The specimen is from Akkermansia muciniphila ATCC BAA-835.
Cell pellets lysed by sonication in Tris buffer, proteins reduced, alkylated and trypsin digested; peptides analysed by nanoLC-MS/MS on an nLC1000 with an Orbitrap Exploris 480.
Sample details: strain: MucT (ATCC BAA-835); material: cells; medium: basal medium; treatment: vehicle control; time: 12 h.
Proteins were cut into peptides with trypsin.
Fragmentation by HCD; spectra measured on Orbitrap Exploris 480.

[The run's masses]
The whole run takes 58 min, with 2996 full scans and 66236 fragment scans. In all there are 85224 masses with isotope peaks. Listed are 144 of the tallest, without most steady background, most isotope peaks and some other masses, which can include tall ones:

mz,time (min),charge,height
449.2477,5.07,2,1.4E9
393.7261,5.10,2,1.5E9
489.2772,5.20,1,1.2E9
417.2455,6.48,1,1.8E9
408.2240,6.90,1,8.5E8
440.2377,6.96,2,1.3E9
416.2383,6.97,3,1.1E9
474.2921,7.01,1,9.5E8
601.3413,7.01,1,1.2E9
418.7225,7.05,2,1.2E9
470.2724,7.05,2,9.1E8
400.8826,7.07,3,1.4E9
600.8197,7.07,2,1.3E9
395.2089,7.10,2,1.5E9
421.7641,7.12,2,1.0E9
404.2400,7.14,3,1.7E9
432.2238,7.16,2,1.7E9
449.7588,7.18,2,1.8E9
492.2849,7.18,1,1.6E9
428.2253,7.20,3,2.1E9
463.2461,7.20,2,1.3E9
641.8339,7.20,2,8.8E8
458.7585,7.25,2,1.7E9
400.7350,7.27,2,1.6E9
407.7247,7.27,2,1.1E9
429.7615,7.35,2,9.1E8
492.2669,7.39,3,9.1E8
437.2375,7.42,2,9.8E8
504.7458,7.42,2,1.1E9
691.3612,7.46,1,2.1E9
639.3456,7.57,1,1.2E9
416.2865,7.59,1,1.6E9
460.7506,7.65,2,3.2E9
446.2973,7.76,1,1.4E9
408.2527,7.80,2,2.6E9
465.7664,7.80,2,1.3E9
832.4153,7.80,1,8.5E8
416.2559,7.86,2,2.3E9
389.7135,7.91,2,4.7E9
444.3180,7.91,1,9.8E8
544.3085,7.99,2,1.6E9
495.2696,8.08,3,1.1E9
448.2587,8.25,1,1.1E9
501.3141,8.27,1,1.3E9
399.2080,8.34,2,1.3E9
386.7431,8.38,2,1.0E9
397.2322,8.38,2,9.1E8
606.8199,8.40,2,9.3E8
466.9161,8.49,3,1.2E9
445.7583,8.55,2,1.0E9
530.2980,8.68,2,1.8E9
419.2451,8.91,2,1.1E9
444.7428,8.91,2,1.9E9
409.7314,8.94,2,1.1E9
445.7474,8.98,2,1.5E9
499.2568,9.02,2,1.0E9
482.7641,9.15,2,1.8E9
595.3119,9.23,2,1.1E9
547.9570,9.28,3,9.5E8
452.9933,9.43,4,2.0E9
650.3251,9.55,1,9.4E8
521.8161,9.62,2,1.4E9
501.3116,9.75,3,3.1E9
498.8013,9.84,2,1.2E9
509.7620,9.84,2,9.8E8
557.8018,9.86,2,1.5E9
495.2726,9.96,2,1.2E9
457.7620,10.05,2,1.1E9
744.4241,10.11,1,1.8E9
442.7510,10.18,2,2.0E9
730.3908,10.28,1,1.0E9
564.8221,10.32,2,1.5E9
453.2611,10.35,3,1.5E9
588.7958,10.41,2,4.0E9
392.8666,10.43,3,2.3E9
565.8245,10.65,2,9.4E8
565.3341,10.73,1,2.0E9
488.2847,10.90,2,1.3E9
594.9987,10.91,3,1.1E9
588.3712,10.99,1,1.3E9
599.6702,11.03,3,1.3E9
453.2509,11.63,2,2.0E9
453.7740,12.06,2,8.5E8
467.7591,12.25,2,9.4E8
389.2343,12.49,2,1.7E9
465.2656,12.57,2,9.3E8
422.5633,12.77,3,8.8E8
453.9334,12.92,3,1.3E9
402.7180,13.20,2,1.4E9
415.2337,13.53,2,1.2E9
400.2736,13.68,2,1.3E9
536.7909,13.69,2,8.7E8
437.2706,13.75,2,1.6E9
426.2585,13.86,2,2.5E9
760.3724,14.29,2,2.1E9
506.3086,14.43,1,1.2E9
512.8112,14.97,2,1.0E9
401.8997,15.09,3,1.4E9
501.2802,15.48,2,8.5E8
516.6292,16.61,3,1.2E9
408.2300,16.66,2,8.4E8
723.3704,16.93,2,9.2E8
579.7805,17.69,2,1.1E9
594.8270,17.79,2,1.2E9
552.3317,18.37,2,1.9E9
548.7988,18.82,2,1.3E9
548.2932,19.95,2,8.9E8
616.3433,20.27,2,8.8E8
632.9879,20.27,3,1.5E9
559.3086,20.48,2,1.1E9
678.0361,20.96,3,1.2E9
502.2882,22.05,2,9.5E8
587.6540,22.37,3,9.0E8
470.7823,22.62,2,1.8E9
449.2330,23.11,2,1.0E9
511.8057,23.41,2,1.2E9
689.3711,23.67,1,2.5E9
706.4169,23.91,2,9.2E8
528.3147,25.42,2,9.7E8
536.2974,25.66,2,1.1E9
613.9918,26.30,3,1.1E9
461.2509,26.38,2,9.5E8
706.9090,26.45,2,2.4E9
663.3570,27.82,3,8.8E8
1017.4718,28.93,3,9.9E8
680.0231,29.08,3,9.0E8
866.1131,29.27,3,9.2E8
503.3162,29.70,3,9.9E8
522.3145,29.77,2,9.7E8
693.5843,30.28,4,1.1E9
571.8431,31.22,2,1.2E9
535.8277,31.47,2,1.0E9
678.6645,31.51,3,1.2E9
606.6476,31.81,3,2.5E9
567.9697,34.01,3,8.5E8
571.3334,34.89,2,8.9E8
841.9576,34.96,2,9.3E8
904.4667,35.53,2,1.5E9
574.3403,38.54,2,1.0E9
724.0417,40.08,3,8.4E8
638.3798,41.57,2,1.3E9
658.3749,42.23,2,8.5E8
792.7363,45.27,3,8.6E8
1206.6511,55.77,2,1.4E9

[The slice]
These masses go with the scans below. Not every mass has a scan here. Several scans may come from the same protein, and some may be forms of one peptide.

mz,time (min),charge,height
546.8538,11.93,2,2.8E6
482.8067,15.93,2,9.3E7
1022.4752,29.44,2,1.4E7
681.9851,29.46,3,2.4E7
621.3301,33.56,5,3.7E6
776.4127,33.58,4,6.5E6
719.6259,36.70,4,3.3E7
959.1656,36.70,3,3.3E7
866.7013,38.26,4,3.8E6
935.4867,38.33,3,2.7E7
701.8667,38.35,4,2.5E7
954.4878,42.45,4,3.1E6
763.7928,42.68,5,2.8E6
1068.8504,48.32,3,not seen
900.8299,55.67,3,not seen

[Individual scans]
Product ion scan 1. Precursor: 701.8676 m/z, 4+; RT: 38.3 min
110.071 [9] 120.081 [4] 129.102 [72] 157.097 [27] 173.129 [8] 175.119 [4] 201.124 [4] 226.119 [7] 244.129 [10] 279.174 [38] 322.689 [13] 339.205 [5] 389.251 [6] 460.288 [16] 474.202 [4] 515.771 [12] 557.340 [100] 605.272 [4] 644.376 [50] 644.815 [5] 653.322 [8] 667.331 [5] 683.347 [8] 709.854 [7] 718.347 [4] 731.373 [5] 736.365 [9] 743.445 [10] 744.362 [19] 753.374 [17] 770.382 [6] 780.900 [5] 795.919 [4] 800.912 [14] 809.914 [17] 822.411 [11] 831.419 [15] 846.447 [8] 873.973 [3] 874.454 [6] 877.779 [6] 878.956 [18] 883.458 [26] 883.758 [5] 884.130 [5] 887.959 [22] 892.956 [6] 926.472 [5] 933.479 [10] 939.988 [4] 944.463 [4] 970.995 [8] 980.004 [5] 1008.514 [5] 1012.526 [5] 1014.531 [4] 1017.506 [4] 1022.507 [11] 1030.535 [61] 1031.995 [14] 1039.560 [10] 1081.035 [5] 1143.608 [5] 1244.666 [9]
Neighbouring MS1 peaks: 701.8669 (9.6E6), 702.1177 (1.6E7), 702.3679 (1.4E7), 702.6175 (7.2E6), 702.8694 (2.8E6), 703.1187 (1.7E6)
Labelled peaks: 175.119 y1+ +R, 389.251 y3+ +TI, 460.288 y4+ +A, 557.340 y5+ +P, 279.174 y5++, 644.376 y6+ +S, 322.689 y6++, 743.445 y7+ +V, 846.447 y8+ +C, 933.479 y9+ +S, 1030.535 y10+ +P, 515.771 y10++, 1143.608 y11+ +L, 1244.666 y12+ +T, 883.458 y17++, 939.988 y18++ +I, 1008.514 y19++ +H, 157.097 b2+ +GV, 244.129 b3+ +S, 926.472 b9+, 1039.560 b10+ +I, 780.900 b15++, 831.419 b16++ +T, 887.959 b17++ +L, 980.004 b19++ +PS, 1081.035 b21++ +CV, 1012.526 y10-H2O+, 874.454 y17-H2O++, 226.119 b3-H2O+, 339.205 b4-H2O+, 736.365 b14-H2O++, 822.411 b16-H2O++, 878.956 b17-H2O++, 970.995 b19-H2O++, 1022.507 b20-H2O++, 129.102 a2+, 173.129 int SL-CO, 201.124 int SL, 474.202 int PSCVS, 110.071 H immonium, 120.081 F immonium
Interpretation: GVSLFDGLHIPESHATLPSCVSPATIR (99%)
From: Enolase C-terminal domain-containing protein (Amuc_1816, B2UN23)

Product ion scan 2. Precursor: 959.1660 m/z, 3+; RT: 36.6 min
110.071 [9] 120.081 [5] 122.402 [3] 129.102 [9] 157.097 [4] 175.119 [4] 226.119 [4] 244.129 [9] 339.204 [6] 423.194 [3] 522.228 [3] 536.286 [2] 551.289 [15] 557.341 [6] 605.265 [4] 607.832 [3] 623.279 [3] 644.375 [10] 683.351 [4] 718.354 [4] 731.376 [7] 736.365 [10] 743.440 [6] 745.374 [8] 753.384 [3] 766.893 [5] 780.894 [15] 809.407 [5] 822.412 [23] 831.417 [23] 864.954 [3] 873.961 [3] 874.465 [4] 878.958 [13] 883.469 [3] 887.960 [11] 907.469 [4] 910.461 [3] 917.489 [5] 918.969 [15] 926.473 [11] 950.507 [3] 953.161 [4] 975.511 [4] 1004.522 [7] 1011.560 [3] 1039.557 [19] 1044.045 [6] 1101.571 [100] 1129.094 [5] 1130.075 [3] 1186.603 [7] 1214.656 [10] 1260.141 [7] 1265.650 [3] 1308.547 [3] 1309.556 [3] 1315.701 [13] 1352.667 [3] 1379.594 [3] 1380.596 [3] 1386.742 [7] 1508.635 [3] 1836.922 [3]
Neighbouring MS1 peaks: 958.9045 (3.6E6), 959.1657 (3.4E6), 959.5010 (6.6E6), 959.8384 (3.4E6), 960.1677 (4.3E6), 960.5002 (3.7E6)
Compared with scan 1, the neutral mass is about 71.03 Da heavier. The peaks in common include scan 1's b10+, b15++, b16++, b17++, y1+, y5+, y6+ and y7+. Moved by the same mass, divided by the ion's charge: scan 1's y8+ to 917.489, y9+ to 1004.522, y10+ to 1101.571, y10++ to 551.289, y11+ to 1214.656.
Labelled peaks: 175.119 y1+ +R, 557.341 y5+, 644.375 y6+ +S, 743.440 y7+ +V, 917.489 y8+ +C[Propionamide], 1004.522 y9+ +S, 1101.571 y10+ +P, 551.289 y10++, 1214.656 y11+ +L, 607.832 y11++, 1315.701 y12+ +T, 1386.742 y13+ +A, 1836.922 y17+, 918.969 y17++, 975.511 y18++ +I, 1044.045 y19++ +H, 1129.094 y21++ +GL, 1186.603 y22++ +D, 1260.141 y23++ +F, 157.097 b2+ +GV, 244.129 b3+ +S, 926.473 b9+, 1039.557 b10+ +I, 1265.650 b12+ +PE, 745.374 b14++ +SH, 780.894 b15++ +A, 831.417 b16++ +T, 887.960 b17++ +L, 910.461 y17-NH3++, 226.119 b3-H2O+, 339.204 b4-H2O+, 736.365 b14-H2O++, 822.412 b16-H2O++, 878.958 b17-H2O++, 129.102 a2+, 1011.560 a10+, 953.161 parent-H2O+++, 522.228 int PESHA, 623.279 int PESHAT, 110.071 H immonium, 120.081 F immonium
Interpretation: GVSLFDGLHIPESHATLPSC[Propionamide]VSPATIR (90%)
From: Enolase C-terminal domain-containing protein (Amuc_1816, B2UN23)

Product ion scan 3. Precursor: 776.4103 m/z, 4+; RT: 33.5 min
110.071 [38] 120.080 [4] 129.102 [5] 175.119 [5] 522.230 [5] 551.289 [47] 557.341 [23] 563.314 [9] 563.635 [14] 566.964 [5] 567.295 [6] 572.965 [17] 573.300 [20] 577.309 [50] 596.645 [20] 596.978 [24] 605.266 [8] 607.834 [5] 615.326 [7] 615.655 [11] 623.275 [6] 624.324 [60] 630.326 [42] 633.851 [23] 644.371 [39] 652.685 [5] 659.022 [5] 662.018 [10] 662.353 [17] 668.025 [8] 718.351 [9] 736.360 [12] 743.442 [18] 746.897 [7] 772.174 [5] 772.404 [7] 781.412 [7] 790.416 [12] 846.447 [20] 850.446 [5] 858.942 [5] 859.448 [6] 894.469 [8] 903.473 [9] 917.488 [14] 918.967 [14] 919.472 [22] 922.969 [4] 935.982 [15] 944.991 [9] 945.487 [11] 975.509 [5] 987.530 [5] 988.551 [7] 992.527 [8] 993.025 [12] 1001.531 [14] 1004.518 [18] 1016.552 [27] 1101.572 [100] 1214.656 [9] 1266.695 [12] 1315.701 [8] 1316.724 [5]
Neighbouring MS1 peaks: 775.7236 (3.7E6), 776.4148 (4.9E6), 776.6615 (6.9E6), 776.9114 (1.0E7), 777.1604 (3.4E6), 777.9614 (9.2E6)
Compared with scan 2, this peptide measures about 227.14 Da heavier. Shared peaks include that scan's y9+, y10+, y10++, y11+, y11++, y12+, y17++ and y18++. Moved by the same mass, divided by the ion's charge: scan 2's b10+ to 1266.695 (b12+ here), b14++ to 858.942 (b16++ here), b15++ to 894.469 (b17++ here), b16++ to 944.991 (b18++ here), b17++ to 1001.531 (b19++ here).
Labelled peaks: 175.119 y1+ +R, 557.341 y5+, 644.371 y6+ +S, 743.442 y7+ +V, 917.488 y8+ +C[Propionamide], 1004.518 y9+ +S, 1101.572 y10+ +P, 551.289 y10++, 1214.656 y11+ +L, 607.834 y11++, 1315.701 y12+ +T, 918.967 y17++, 975.509 y18++ +I, 846.447 b8+, 903.473 b9+ +G, 1016.552 b10+ +L, 577.309 b11++ +H, 1266.695 b12+ +I, 633.851 b12++, 746.897 b14++ +PE, 790.416 b15++ +S, 858.942 b16++ +H, 572.965 b16+++, 894.469 b17++ +A, 596.645 b17+++, 944.991 b18++ +T, 630.326 b18+++, 1001.531 b19++ +L, 668.025 b19+++, 781.412 b15-H2O++, 935.982 b18-H2O++, 992.527 b19-H2O++, 988.551 a10+, 522.230 int PESHA, 623.275 int PESHAT, 110.071 H immonium, 120.080 F immonium, 573.300 b16+++ M+1, 596.978 b17+++ M+1, 859.448 b16++ M+1, 919.472 y17++ M+1, 945.487 b18++ M+1, 993.025 b19-H2O++ M+1
Interpretation: ARGVSLFDGLHIPESHATLPSC[Propionamide]VSPATIR (90%)
From: Enolase C-terminal domain-containing protein (Amuc_1816, B2UN23)

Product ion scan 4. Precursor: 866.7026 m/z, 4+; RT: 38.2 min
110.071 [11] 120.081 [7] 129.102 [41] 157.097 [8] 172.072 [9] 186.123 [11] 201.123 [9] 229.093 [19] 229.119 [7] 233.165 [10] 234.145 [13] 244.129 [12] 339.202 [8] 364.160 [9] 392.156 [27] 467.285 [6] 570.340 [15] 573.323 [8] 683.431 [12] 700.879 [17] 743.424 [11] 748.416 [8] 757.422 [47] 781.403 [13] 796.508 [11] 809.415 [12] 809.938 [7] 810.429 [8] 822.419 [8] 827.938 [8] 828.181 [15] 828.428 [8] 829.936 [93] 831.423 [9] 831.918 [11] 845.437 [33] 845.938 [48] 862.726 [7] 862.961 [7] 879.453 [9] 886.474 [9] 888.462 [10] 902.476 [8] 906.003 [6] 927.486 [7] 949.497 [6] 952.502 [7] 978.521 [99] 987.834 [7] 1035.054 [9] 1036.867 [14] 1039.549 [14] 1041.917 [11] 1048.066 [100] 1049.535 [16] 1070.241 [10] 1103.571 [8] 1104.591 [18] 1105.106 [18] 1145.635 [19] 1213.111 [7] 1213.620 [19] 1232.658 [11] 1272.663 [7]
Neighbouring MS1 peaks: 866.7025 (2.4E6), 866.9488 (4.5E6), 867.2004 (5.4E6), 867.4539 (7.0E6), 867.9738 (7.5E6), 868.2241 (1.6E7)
Labelled peaks: 234.145 y2+ +SK, 1145.635 y10+, 573.323 y10++, 1232.658 y11+ +S, 845.437 y15++, 952.502 y17++ +TL, 1213.111 y22++, 157.097 b2+ +GV, 244.129 b3+ +S, 1039.549 b10+, 831.423 b16++, 339.202 b4-H2O+, 822.419 b16-H2O++, 927.486 b18-H2O++, 129.102 a2+, 110.071 H immonium, 120.081 F immonium, 831.918 b16++ M+1, 845.938 y15++ M+1, 1213.620 y22++ M+1
Interpretation: GVSLFDGLHIPESHATLPSC[Propionamide]VSPATIRIMESK (35%); none of these (65%)
From: Enolase C-terminal domain-containing protein (Amuc_1816, B2UN23), if the peptide is right

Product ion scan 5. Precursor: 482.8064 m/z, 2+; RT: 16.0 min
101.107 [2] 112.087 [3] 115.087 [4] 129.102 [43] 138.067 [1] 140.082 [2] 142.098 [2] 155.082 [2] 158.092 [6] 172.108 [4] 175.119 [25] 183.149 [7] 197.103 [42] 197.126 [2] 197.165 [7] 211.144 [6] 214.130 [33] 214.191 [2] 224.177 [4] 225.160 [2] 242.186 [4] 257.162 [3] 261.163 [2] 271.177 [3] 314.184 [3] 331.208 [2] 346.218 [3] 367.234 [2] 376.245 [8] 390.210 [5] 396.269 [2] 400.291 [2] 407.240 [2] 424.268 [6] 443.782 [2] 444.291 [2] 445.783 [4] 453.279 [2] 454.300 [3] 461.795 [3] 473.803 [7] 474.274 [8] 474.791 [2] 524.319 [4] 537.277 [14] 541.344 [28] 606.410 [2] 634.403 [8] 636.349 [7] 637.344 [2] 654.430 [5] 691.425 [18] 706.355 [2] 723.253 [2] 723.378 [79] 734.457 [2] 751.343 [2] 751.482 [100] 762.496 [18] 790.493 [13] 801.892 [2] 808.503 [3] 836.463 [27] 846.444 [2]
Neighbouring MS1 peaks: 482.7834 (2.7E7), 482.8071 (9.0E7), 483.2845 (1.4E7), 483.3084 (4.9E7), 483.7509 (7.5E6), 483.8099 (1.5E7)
Labelled peaks: 175.119 y1+ +R, 331.208 y3+ +GV, 444.291 y4+ +L, 541.344 y5+ +P, 271.177 y5++, 654.430 y6+ +L, 751.482 y7+ +P, 376.245 y7++, 454.300 y8++ +R, 214.130 b2+ +GR, 424.268 b4+ +PL, 261.163 b5++ +P, 634.403 b6+ +L, 691.425 b7+ +G, 346.218 b7++, 790.493 b8+ +V, 158.092 y1-NH3+, 257.162 y2-NH3+, 314.184 y3-NH3+, 524.319 y5-NH3+, 734.457 y7-NH3+, 445.783 y8-NH3++, 197.103 b2-NH3+, 407.240 b4-NH3+, 396.269 a4+, 606.410 a6+, 762.496 a8+, 473.803 parent-H2O++, 183.149 int PL-CO, 211.144 int PL, 367.234 int PLGV, 112.087 R-NH3 immonium
Interpretation: GRPLPLGVR (99%)
From: Enolase C-terminal domain-containing protein (Amuc_1816, B2UN23)
Likely also present: KISVFGSAR, charge 2, m/z 482.78; its peaks: 242.186 b2+, 390.210 y4+, 537.277 y5+, 636.349 y6+, 723.378 y7+, 836.463 y8+

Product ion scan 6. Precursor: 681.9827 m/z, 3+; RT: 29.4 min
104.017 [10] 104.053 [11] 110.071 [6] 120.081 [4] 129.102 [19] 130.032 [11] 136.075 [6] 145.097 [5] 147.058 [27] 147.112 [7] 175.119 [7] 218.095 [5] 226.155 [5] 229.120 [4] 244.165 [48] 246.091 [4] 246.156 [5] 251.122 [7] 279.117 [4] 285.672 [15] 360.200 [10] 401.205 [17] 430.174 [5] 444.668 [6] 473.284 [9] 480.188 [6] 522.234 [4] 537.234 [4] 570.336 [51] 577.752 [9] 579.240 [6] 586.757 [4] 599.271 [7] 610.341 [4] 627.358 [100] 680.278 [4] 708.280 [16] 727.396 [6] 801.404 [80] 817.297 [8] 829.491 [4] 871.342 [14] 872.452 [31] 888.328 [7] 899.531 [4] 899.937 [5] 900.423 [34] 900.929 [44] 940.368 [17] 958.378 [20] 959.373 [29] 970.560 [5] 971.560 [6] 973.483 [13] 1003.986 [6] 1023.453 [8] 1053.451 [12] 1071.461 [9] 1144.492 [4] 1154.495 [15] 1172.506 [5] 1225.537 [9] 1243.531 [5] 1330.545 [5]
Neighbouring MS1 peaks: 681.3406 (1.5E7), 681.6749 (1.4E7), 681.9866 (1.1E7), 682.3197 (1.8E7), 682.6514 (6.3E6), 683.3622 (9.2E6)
Labelled peaks: 175.119 y1+ +R, 246.156 y2+ +A, 360.200 y3+ +N, 473.284 y4+ +L, 570.336 y5+ +P, 285.672 y5++, 627.358 y6+ +G, 801.404 y7+ +C[Propionamide], 401.205 y7++, 973.483 y9+ +TA, 279.117 b2+ +MF, 579.240 b4+ +YH, 708.280 b5+ +E, 871.342 b6+ +Y, 958.378 b7+ +S, 1071.461 b8+ +L, 1172.506 b9+ +T, 586.757 b9++, 940.368 b7-H2O+, 1053.451 b8-H2O+, 1154.495 b9-H2O+, 577.752 b9-H2O++, 1225.537 b10-H2O+, 251.122 a2+, 218.095 int AC[Propionamide]-CO, 246.091 int AC[Propionamide], 430.174 int YHE, 104.053 M immonium, 110.071 H immonium, 120.081 F immonium, 136.075 Y immonium
Interpretation: MFYHEYSLTAC[Propionamide]GPLNAR (90%)
From: Enolase C-terminal domain-containing protein (Amuc_1816, B2UN23)

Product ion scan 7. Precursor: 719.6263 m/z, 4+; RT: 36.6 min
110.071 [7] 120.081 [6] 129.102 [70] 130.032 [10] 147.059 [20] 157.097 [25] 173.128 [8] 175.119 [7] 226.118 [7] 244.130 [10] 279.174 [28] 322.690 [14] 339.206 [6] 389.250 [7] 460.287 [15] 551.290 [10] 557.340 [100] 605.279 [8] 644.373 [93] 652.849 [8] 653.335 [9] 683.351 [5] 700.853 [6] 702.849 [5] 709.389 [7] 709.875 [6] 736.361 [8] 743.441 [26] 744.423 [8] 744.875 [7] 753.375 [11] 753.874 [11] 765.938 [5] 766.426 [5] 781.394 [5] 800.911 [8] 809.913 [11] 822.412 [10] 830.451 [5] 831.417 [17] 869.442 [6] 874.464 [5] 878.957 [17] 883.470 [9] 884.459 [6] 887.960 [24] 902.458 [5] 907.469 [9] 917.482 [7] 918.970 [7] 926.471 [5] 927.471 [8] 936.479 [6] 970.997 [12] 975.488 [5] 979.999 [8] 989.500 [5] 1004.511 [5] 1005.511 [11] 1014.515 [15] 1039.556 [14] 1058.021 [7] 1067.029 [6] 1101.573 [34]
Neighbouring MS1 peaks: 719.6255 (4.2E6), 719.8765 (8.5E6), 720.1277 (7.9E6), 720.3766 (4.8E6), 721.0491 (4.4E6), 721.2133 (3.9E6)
The same neutral mass as scan 2, at another charge and at about the same time. Recurring here: scan 2's y5+, y6+, y7+, y8+, y9+, y10+, y10++ and y17++.
Labelled peaks: 175.119 y1+ +R, 389.250 y3+ +TI, 460.287 y4+ +A, 557.340 y5+ +P, 279.174 y5++, 644.373 y6+ +S, 322.690 y6++, 743.441 y7+ +V, 917.482 y8+ +C[Propionamide], 1004.511 y9+ +S, 1101.573 y10+ +P, 551.290 y10++, 918.970 y17++, 157.097 b2+ +GV, 244.130 b3+ +S, 926.471 b9+, 1039.556 b10+ +I, 831.417 b16++, 887.960 b17++ +L, 936.479 b18++ +P, 979.999 b19++ +S, 1067.029 b20++ +C[Propionamide], 226.118 b3-H2O+, 339.206 b4-H2O+, 822.412 b16-H2O++, 878.957 b17-H2O++, 970.997 b19-H2O++, 1058.021 b20-H2O++, 129.102 a2+, 110.071 H immonium, 120.081 F immonium
Interpretation: GVSLFDGLHIPESHATLPSC[Propionamide]VSPATIR (90%)
From: Enolase C-terminal domain-containing protein (Amuc_1816, B2UN23)

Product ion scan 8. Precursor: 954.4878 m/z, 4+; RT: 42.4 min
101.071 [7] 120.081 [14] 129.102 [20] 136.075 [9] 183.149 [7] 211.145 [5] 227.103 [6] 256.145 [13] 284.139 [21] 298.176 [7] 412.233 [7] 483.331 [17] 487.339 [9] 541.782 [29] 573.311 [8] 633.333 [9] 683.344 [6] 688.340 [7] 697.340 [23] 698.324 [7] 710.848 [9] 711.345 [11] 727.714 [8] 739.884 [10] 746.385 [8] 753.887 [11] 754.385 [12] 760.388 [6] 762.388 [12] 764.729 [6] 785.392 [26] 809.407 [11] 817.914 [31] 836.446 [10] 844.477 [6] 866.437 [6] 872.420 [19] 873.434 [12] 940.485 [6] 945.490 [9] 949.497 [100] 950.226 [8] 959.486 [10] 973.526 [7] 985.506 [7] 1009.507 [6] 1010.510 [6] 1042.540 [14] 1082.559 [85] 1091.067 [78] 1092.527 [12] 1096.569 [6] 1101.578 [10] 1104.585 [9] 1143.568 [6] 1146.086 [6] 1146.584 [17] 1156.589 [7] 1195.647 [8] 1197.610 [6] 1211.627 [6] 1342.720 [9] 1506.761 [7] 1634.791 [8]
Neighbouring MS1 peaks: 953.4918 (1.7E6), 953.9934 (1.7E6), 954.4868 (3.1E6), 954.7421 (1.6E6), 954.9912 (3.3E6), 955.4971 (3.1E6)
Labelled peaks: 487.339 y4+, 844.477 y7+ +ELD, 973.526 y8+ +E, 1101.578 y9+ +Q, 836.446 y15++, 949.497 y17++ +PE, 633.333 y17+++, 1042.540 y18++ +W, 1091.067 y19++ +P, 727.714 y19+++, 1211.627 y21++ +IQ, 483.331 b5+, 697.340 b14++, 1506.761 b15+ +I, 753.887 b15++, 1634.791 b16+ +Q, 817.914 b16++, 866.437 b17++ +P, 959.486 b18++ +W, 129.102 y1-H2O+, 940.485 y17-H2O++, 1082.559 y19-NH3++, 1146.086 y20-H2O++, 1146.584 y20-NH3++, 120.081 b3-H2O++, 688.340 b14-H2O++, 809.407 b16-NH3++, 950.226 parent-NH3++++, 227.103 int PE, 256.145 int PW-CO, 284.139 int PW, 101.071 Q immonium, 136.075 Y immonium, 754.385 b15++ M+1
Interpretation: KGALIKTDEGGYGCIQPWPELGDATLQEELDALRK (90%)
From: Enolase C-terminal domain-containing protein (Amuc_1816, B2UN23)

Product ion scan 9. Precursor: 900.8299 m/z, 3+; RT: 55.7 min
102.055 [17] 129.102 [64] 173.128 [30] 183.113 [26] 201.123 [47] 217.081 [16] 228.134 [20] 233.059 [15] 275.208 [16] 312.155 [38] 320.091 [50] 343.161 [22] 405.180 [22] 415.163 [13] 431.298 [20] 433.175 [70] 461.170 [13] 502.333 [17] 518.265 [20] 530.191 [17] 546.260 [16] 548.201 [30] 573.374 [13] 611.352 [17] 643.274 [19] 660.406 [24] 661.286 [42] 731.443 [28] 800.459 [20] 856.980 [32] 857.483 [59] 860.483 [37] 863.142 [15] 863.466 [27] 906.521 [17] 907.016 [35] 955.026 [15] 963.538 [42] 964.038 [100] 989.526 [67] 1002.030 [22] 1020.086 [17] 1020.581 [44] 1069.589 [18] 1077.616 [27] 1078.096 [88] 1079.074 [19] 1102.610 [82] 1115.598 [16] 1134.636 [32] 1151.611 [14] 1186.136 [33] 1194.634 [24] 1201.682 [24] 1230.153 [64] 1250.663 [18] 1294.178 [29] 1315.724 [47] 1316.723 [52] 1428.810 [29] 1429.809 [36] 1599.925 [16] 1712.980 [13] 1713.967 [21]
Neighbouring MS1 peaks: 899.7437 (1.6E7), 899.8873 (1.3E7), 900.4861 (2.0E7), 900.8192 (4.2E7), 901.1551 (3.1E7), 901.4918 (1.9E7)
Labelled peaks: 1002.030 y18++, 1115.598 y20++ +NL, 1194.634 y22++ +SA, 1230.153 y23++ +A, 1294.178 y24++ +K, 963.538 b19++, 1186.136 y22-NH3++, 955.026 b19-NH3++, 1069.589 b21-H2O++, 102.055 E immonium
Interpretation: IKASANLAAALERLTMLASMVPSWR (90%)
From: Enolase C-terminal domain-containing protein (Amuc_1816, B2UN23)

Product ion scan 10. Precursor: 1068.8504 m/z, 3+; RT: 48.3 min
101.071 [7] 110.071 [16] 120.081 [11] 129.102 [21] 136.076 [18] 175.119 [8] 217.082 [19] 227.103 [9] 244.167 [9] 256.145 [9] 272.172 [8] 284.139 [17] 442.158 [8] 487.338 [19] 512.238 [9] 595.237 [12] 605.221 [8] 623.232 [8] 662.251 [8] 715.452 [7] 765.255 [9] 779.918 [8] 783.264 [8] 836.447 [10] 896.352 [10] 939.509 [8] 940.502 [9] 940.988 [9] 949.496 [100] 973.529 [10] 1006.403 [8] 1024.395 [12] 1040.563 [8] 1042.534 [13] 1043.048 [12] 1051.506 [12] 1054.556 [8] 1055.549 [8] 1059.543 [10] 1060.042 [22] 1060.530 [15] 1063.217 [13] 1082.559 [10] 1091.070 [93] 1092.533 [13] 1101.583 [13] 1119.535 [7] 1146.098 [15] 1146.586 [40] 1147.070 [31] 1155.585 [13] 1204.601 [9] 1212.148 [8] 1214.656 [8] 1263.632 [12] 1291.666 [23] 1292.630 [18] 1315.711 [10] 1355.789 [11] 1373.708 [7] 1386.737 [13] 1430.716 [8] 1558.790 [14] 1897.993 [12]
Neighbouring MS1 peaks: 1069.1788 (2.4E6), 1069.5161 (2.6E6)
Compared with scan 8, the neutral mass is about 610.39 Da lighter. The peaks in common include that scan's y4+, y8+, y9+, y15++, y17++, y18++ and y19++. Shifted by that mass: that scan's b15+ to 896.352 (b9+ here), b16+ to 1024.395 (b10+ here).
Labelled peaks: 487.338 y4+, 244.167 y4++, 715.452 y6+ +LD, 973.529 y8+ +EE, 1101.583 y9+ +Q, 1214.656 y10+ +L, 1315.711 y11+ +T, 1386.737 y12+ +A, 1558.790 y14+ +GD, 779.918 y14++, 836.447 y15++ +L, 1897.993 y17+ +PE, 949.496 y17++, 1042.534 y18++ +W, 1091.070 y19++ +P, 1291.666 y23++, 217.082 b2+ +TD, 623.232 b6+, 783.264 b8+ +GC, 896.352 b9+ +I, 1024.395 b10+ +Q, 129.102 y1-H2O+, 940.502 y17-H2O++, 940.988 y17-NH3++, 1082.559 y19-NH3++, 1146.098 y20-H2O++, 1146.586 y20-NH3++, 442.158 b5-H2O+, 605.221 b6-H2O+, 662.251 b7-H2O+, 765.255 b8-H2O+, 1006.403 b10-H2O+, 595.237 a6+, 227.103 int PE, 256.145 int PW-CO, 284.139 int PW, 512.238 int PELGD, 101.071 Q immonium, 136.076 Y immonium
Interpretation: TDEGGYGCIQPWPELGDATLQEELDALRK (90%)
From: Enolase C-terminal domain-containing protein (Amuc_1816, B2UN23)

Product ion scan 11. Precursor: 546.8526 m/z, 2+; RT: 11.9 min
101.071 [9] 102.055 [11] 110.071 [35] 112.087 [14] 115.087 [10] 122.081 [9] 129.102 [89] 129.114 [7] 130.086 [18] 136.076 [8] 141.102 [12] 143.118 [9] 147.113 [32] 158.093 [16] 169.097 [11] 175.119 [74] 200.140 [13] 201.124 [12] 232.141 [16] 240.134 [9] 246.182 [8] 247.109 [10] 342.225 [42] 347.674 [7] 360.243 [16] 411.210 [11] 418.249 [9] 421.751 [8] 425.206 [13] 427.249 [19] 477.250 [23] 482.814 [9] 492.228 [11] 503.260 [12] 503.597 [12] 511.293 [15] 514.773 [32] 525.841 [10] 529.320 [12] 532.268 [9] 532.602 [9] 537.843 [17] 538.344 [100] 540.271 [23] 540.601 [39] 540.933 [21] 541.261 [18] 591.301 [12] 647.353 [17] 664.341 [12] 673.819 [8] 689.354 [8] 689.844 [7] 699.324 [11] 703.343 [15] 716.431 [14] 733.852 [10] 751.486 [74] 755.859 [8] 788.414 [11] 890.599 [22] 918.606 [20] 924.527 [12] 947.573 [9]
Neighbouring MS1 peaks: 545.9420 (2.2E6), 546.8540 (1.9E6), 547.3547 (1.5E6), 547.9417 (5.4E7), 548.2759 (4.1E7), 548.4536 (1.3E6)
Against scan 5, this peptide measures about 128.09 Da heavier. The peaks in common include that scan's y1+ and y7+. Shifted by that mass: scan 5's b2+ to 342.225 (b3+ here), b8+ to 918.606 (b9+ here).
Labelled peaks: 175.119 y1+ +R, 751.486 y7+, 482.814 y9++ +GR, 342.225 b3+ +KGR, 918.606 b9+, 158.093 y1-NH3+, 947.573 y9-NH3+, 169.097 b2-NH3+, 890.599 a9+, 537.843 parent-H2O++, 538.344 parent-NH3++, 112.087 R-NH3 immonium, 129.114 R immonium
Interpretation: KGRPLPLGVR (90%)
From: Enolase C-terminal domain-containing protein (Amuc_1816, B2UN23)

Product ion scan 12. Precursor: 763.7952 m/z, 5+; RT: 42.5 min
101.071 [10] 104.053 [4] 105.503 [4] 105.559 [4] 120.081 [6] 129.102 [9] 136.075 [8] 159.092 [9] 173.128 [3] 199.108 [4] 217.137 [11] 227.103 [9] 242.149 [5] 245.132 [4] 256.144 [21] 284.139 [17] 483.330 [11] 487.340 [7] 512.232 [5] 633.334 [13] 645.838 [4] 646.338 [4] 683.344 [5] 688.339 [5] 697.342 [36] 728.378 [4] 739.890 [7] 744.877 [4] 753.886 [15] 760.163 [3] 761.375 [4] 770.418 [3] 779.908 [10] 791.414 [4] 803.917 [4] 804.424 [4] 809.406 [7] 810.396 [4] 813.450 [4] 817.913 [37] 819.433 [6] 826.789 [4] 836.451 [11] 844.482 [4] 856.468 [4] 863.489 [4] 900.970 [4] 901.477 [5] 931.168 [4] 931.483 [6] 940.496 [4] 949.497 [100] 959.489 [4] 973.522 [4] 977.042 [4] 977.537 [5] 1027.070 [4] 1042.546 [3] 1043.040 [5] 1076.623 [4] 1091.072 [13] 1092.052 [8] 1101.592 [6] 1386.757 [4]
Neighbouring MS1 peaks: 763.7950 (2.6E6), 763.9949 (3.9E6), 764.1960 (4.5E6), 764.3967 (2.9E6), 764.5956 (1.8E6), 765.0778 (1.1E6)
The same neutral mass as scan 8, in a different charge state and at about the same time. Shared peaks include scan 8's y7+, y8+, y9+, y15++, y17++, y17+++, y18++ and y19++.
Labelled peaks: 487.340 y4+, 844.482 y7+ +ELD, 973.522 y8+ +E, 1101.592 y9+ +Q, 1386.757 y12+ +ATL, 779.908 y14++ +GD, 836.451 y15++ +L, 900.970 y16++ +E, 949.497 y17++ +P, 633.334 y17+++, 1042.546 y18++ +W, 1091.072 y19++ +P, 483.330 b5+, 645.838 b13++, 697.342 b14++ +C, 753.886 b15++ +I, 817.913 b16++ +Q, 959.489 b18++ +PW, 810.396 b23+++, 129.102 y1-H2O+, 940.496 y17-H2O++, 120.081 b3-H2O++, 688.339 b14-H2O++, 744.877 b15-H2O++, 809.406 b16-NH3++, 199.108 int PE-CO, 227.103 int PE, 242.149 int IQ, 256.144 int PW-CO, 284.139 int PW, 512.232 int PELGD, 101.071 Q immonium, 136.075 Y immonium, 159.092 W immonium, 646.338 b13++ M+1, 901.477 y16++ M+1, 1043.040 y18++ M+1
Interpretation: KGALIKTDEGGYGCIQPWPELGDATLQEELDALRK (90%)
From: Enolase C-terminal domain-containing protein (Amuc_1816, B2UN23)

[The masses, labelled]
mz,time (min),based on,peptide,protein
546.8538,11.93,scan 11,KGRPLPLGVR,Enolase C-terminal domain-containing protein (B2UN23)
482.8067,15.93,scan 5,GRPLPLGVR,Enolase C-terminal domain-containing protein (B2UN23)
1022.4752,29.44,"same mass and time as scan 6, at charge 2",MFYHEYSLTAC[Propionamide]GPLNAR,Enolase C-terminal domain-containing protein (B2UN23)
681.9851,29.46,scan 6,MFYHEYSLTAC[Propionamide]GPLNAR,Enolase C-terminal domain-containing protein (B2UN23)
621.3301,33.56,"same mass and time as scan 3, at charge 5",ARGVSLFDGLHIPESHATLPSC[Propionamide]VSPATIR,Enolase C-terminal domain-containing protein (B2UN23)
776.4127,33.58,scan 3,ARGVSLFDGLHIPESHATLPSC[Propionamide]VSPATIR,Enolase C-terminal domain-containing protein (B2UN23)
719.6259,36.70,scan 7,GVSLFDGLHIPESHATLPSC[Propionamide]VSPATIR,Enolase C-terminal domain-containing protein (B2UN23)
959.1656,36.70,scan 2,GVSLFDGLHIPESHATLPSC[Propionamide]VSPATIR,Enolase C-terminal domain-containing protein (B2UN23)
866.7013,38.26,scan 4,GVSLFDGLHIPESHATLPSC[Propionamide]VSPATIRIMESK (only a guess),"Enolase C-terminal domain-containing protein (B2UN23), if the peptide is right"
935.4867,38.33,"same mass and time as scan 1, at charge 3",GVSLFDGLHIPESHATLPSCVSPATIR,Enolase C-terminal domain-containing protein (B2UN23)
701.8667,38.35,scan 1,GVSLFDGLHIPESHATLPSCVSPATIR,Enolase C-terminal domain-containing protein (B2UN23)
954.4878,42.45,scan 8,KGALIKTDEGGYGCIQPWPELGDATLQEELDALRK,Enolase C-terminal domain-containing protein (B2UN23)
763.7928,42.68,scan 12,KGALIKTDEGGYGCIQPWPELGDATLQEELDALRK,Enolase C-terminal domain-containing protein (B2UN23)
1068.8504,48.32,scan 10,TDEGGYGCIQPWPELGDATLQEELDALRK,Enolase C-terminal domain-containing protein (B2UN23)
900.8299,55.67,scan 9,IKASANLAAALERLTMLASMVPSWR,Enolase C-terminal domain-containing protein (B2UN23)

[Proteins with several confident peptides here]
- Scans 1, 2, 3, 5, 6, 7, 8, 9, 10, 11 and 12: 8 peptides of Enolase C-terminal domain-containing protein (Amuc_1816, B2UN23). These scans cover residues 1-17, 24-67, 80-108 and 120-144 of its 316 residues. Scan 4 may belong here too.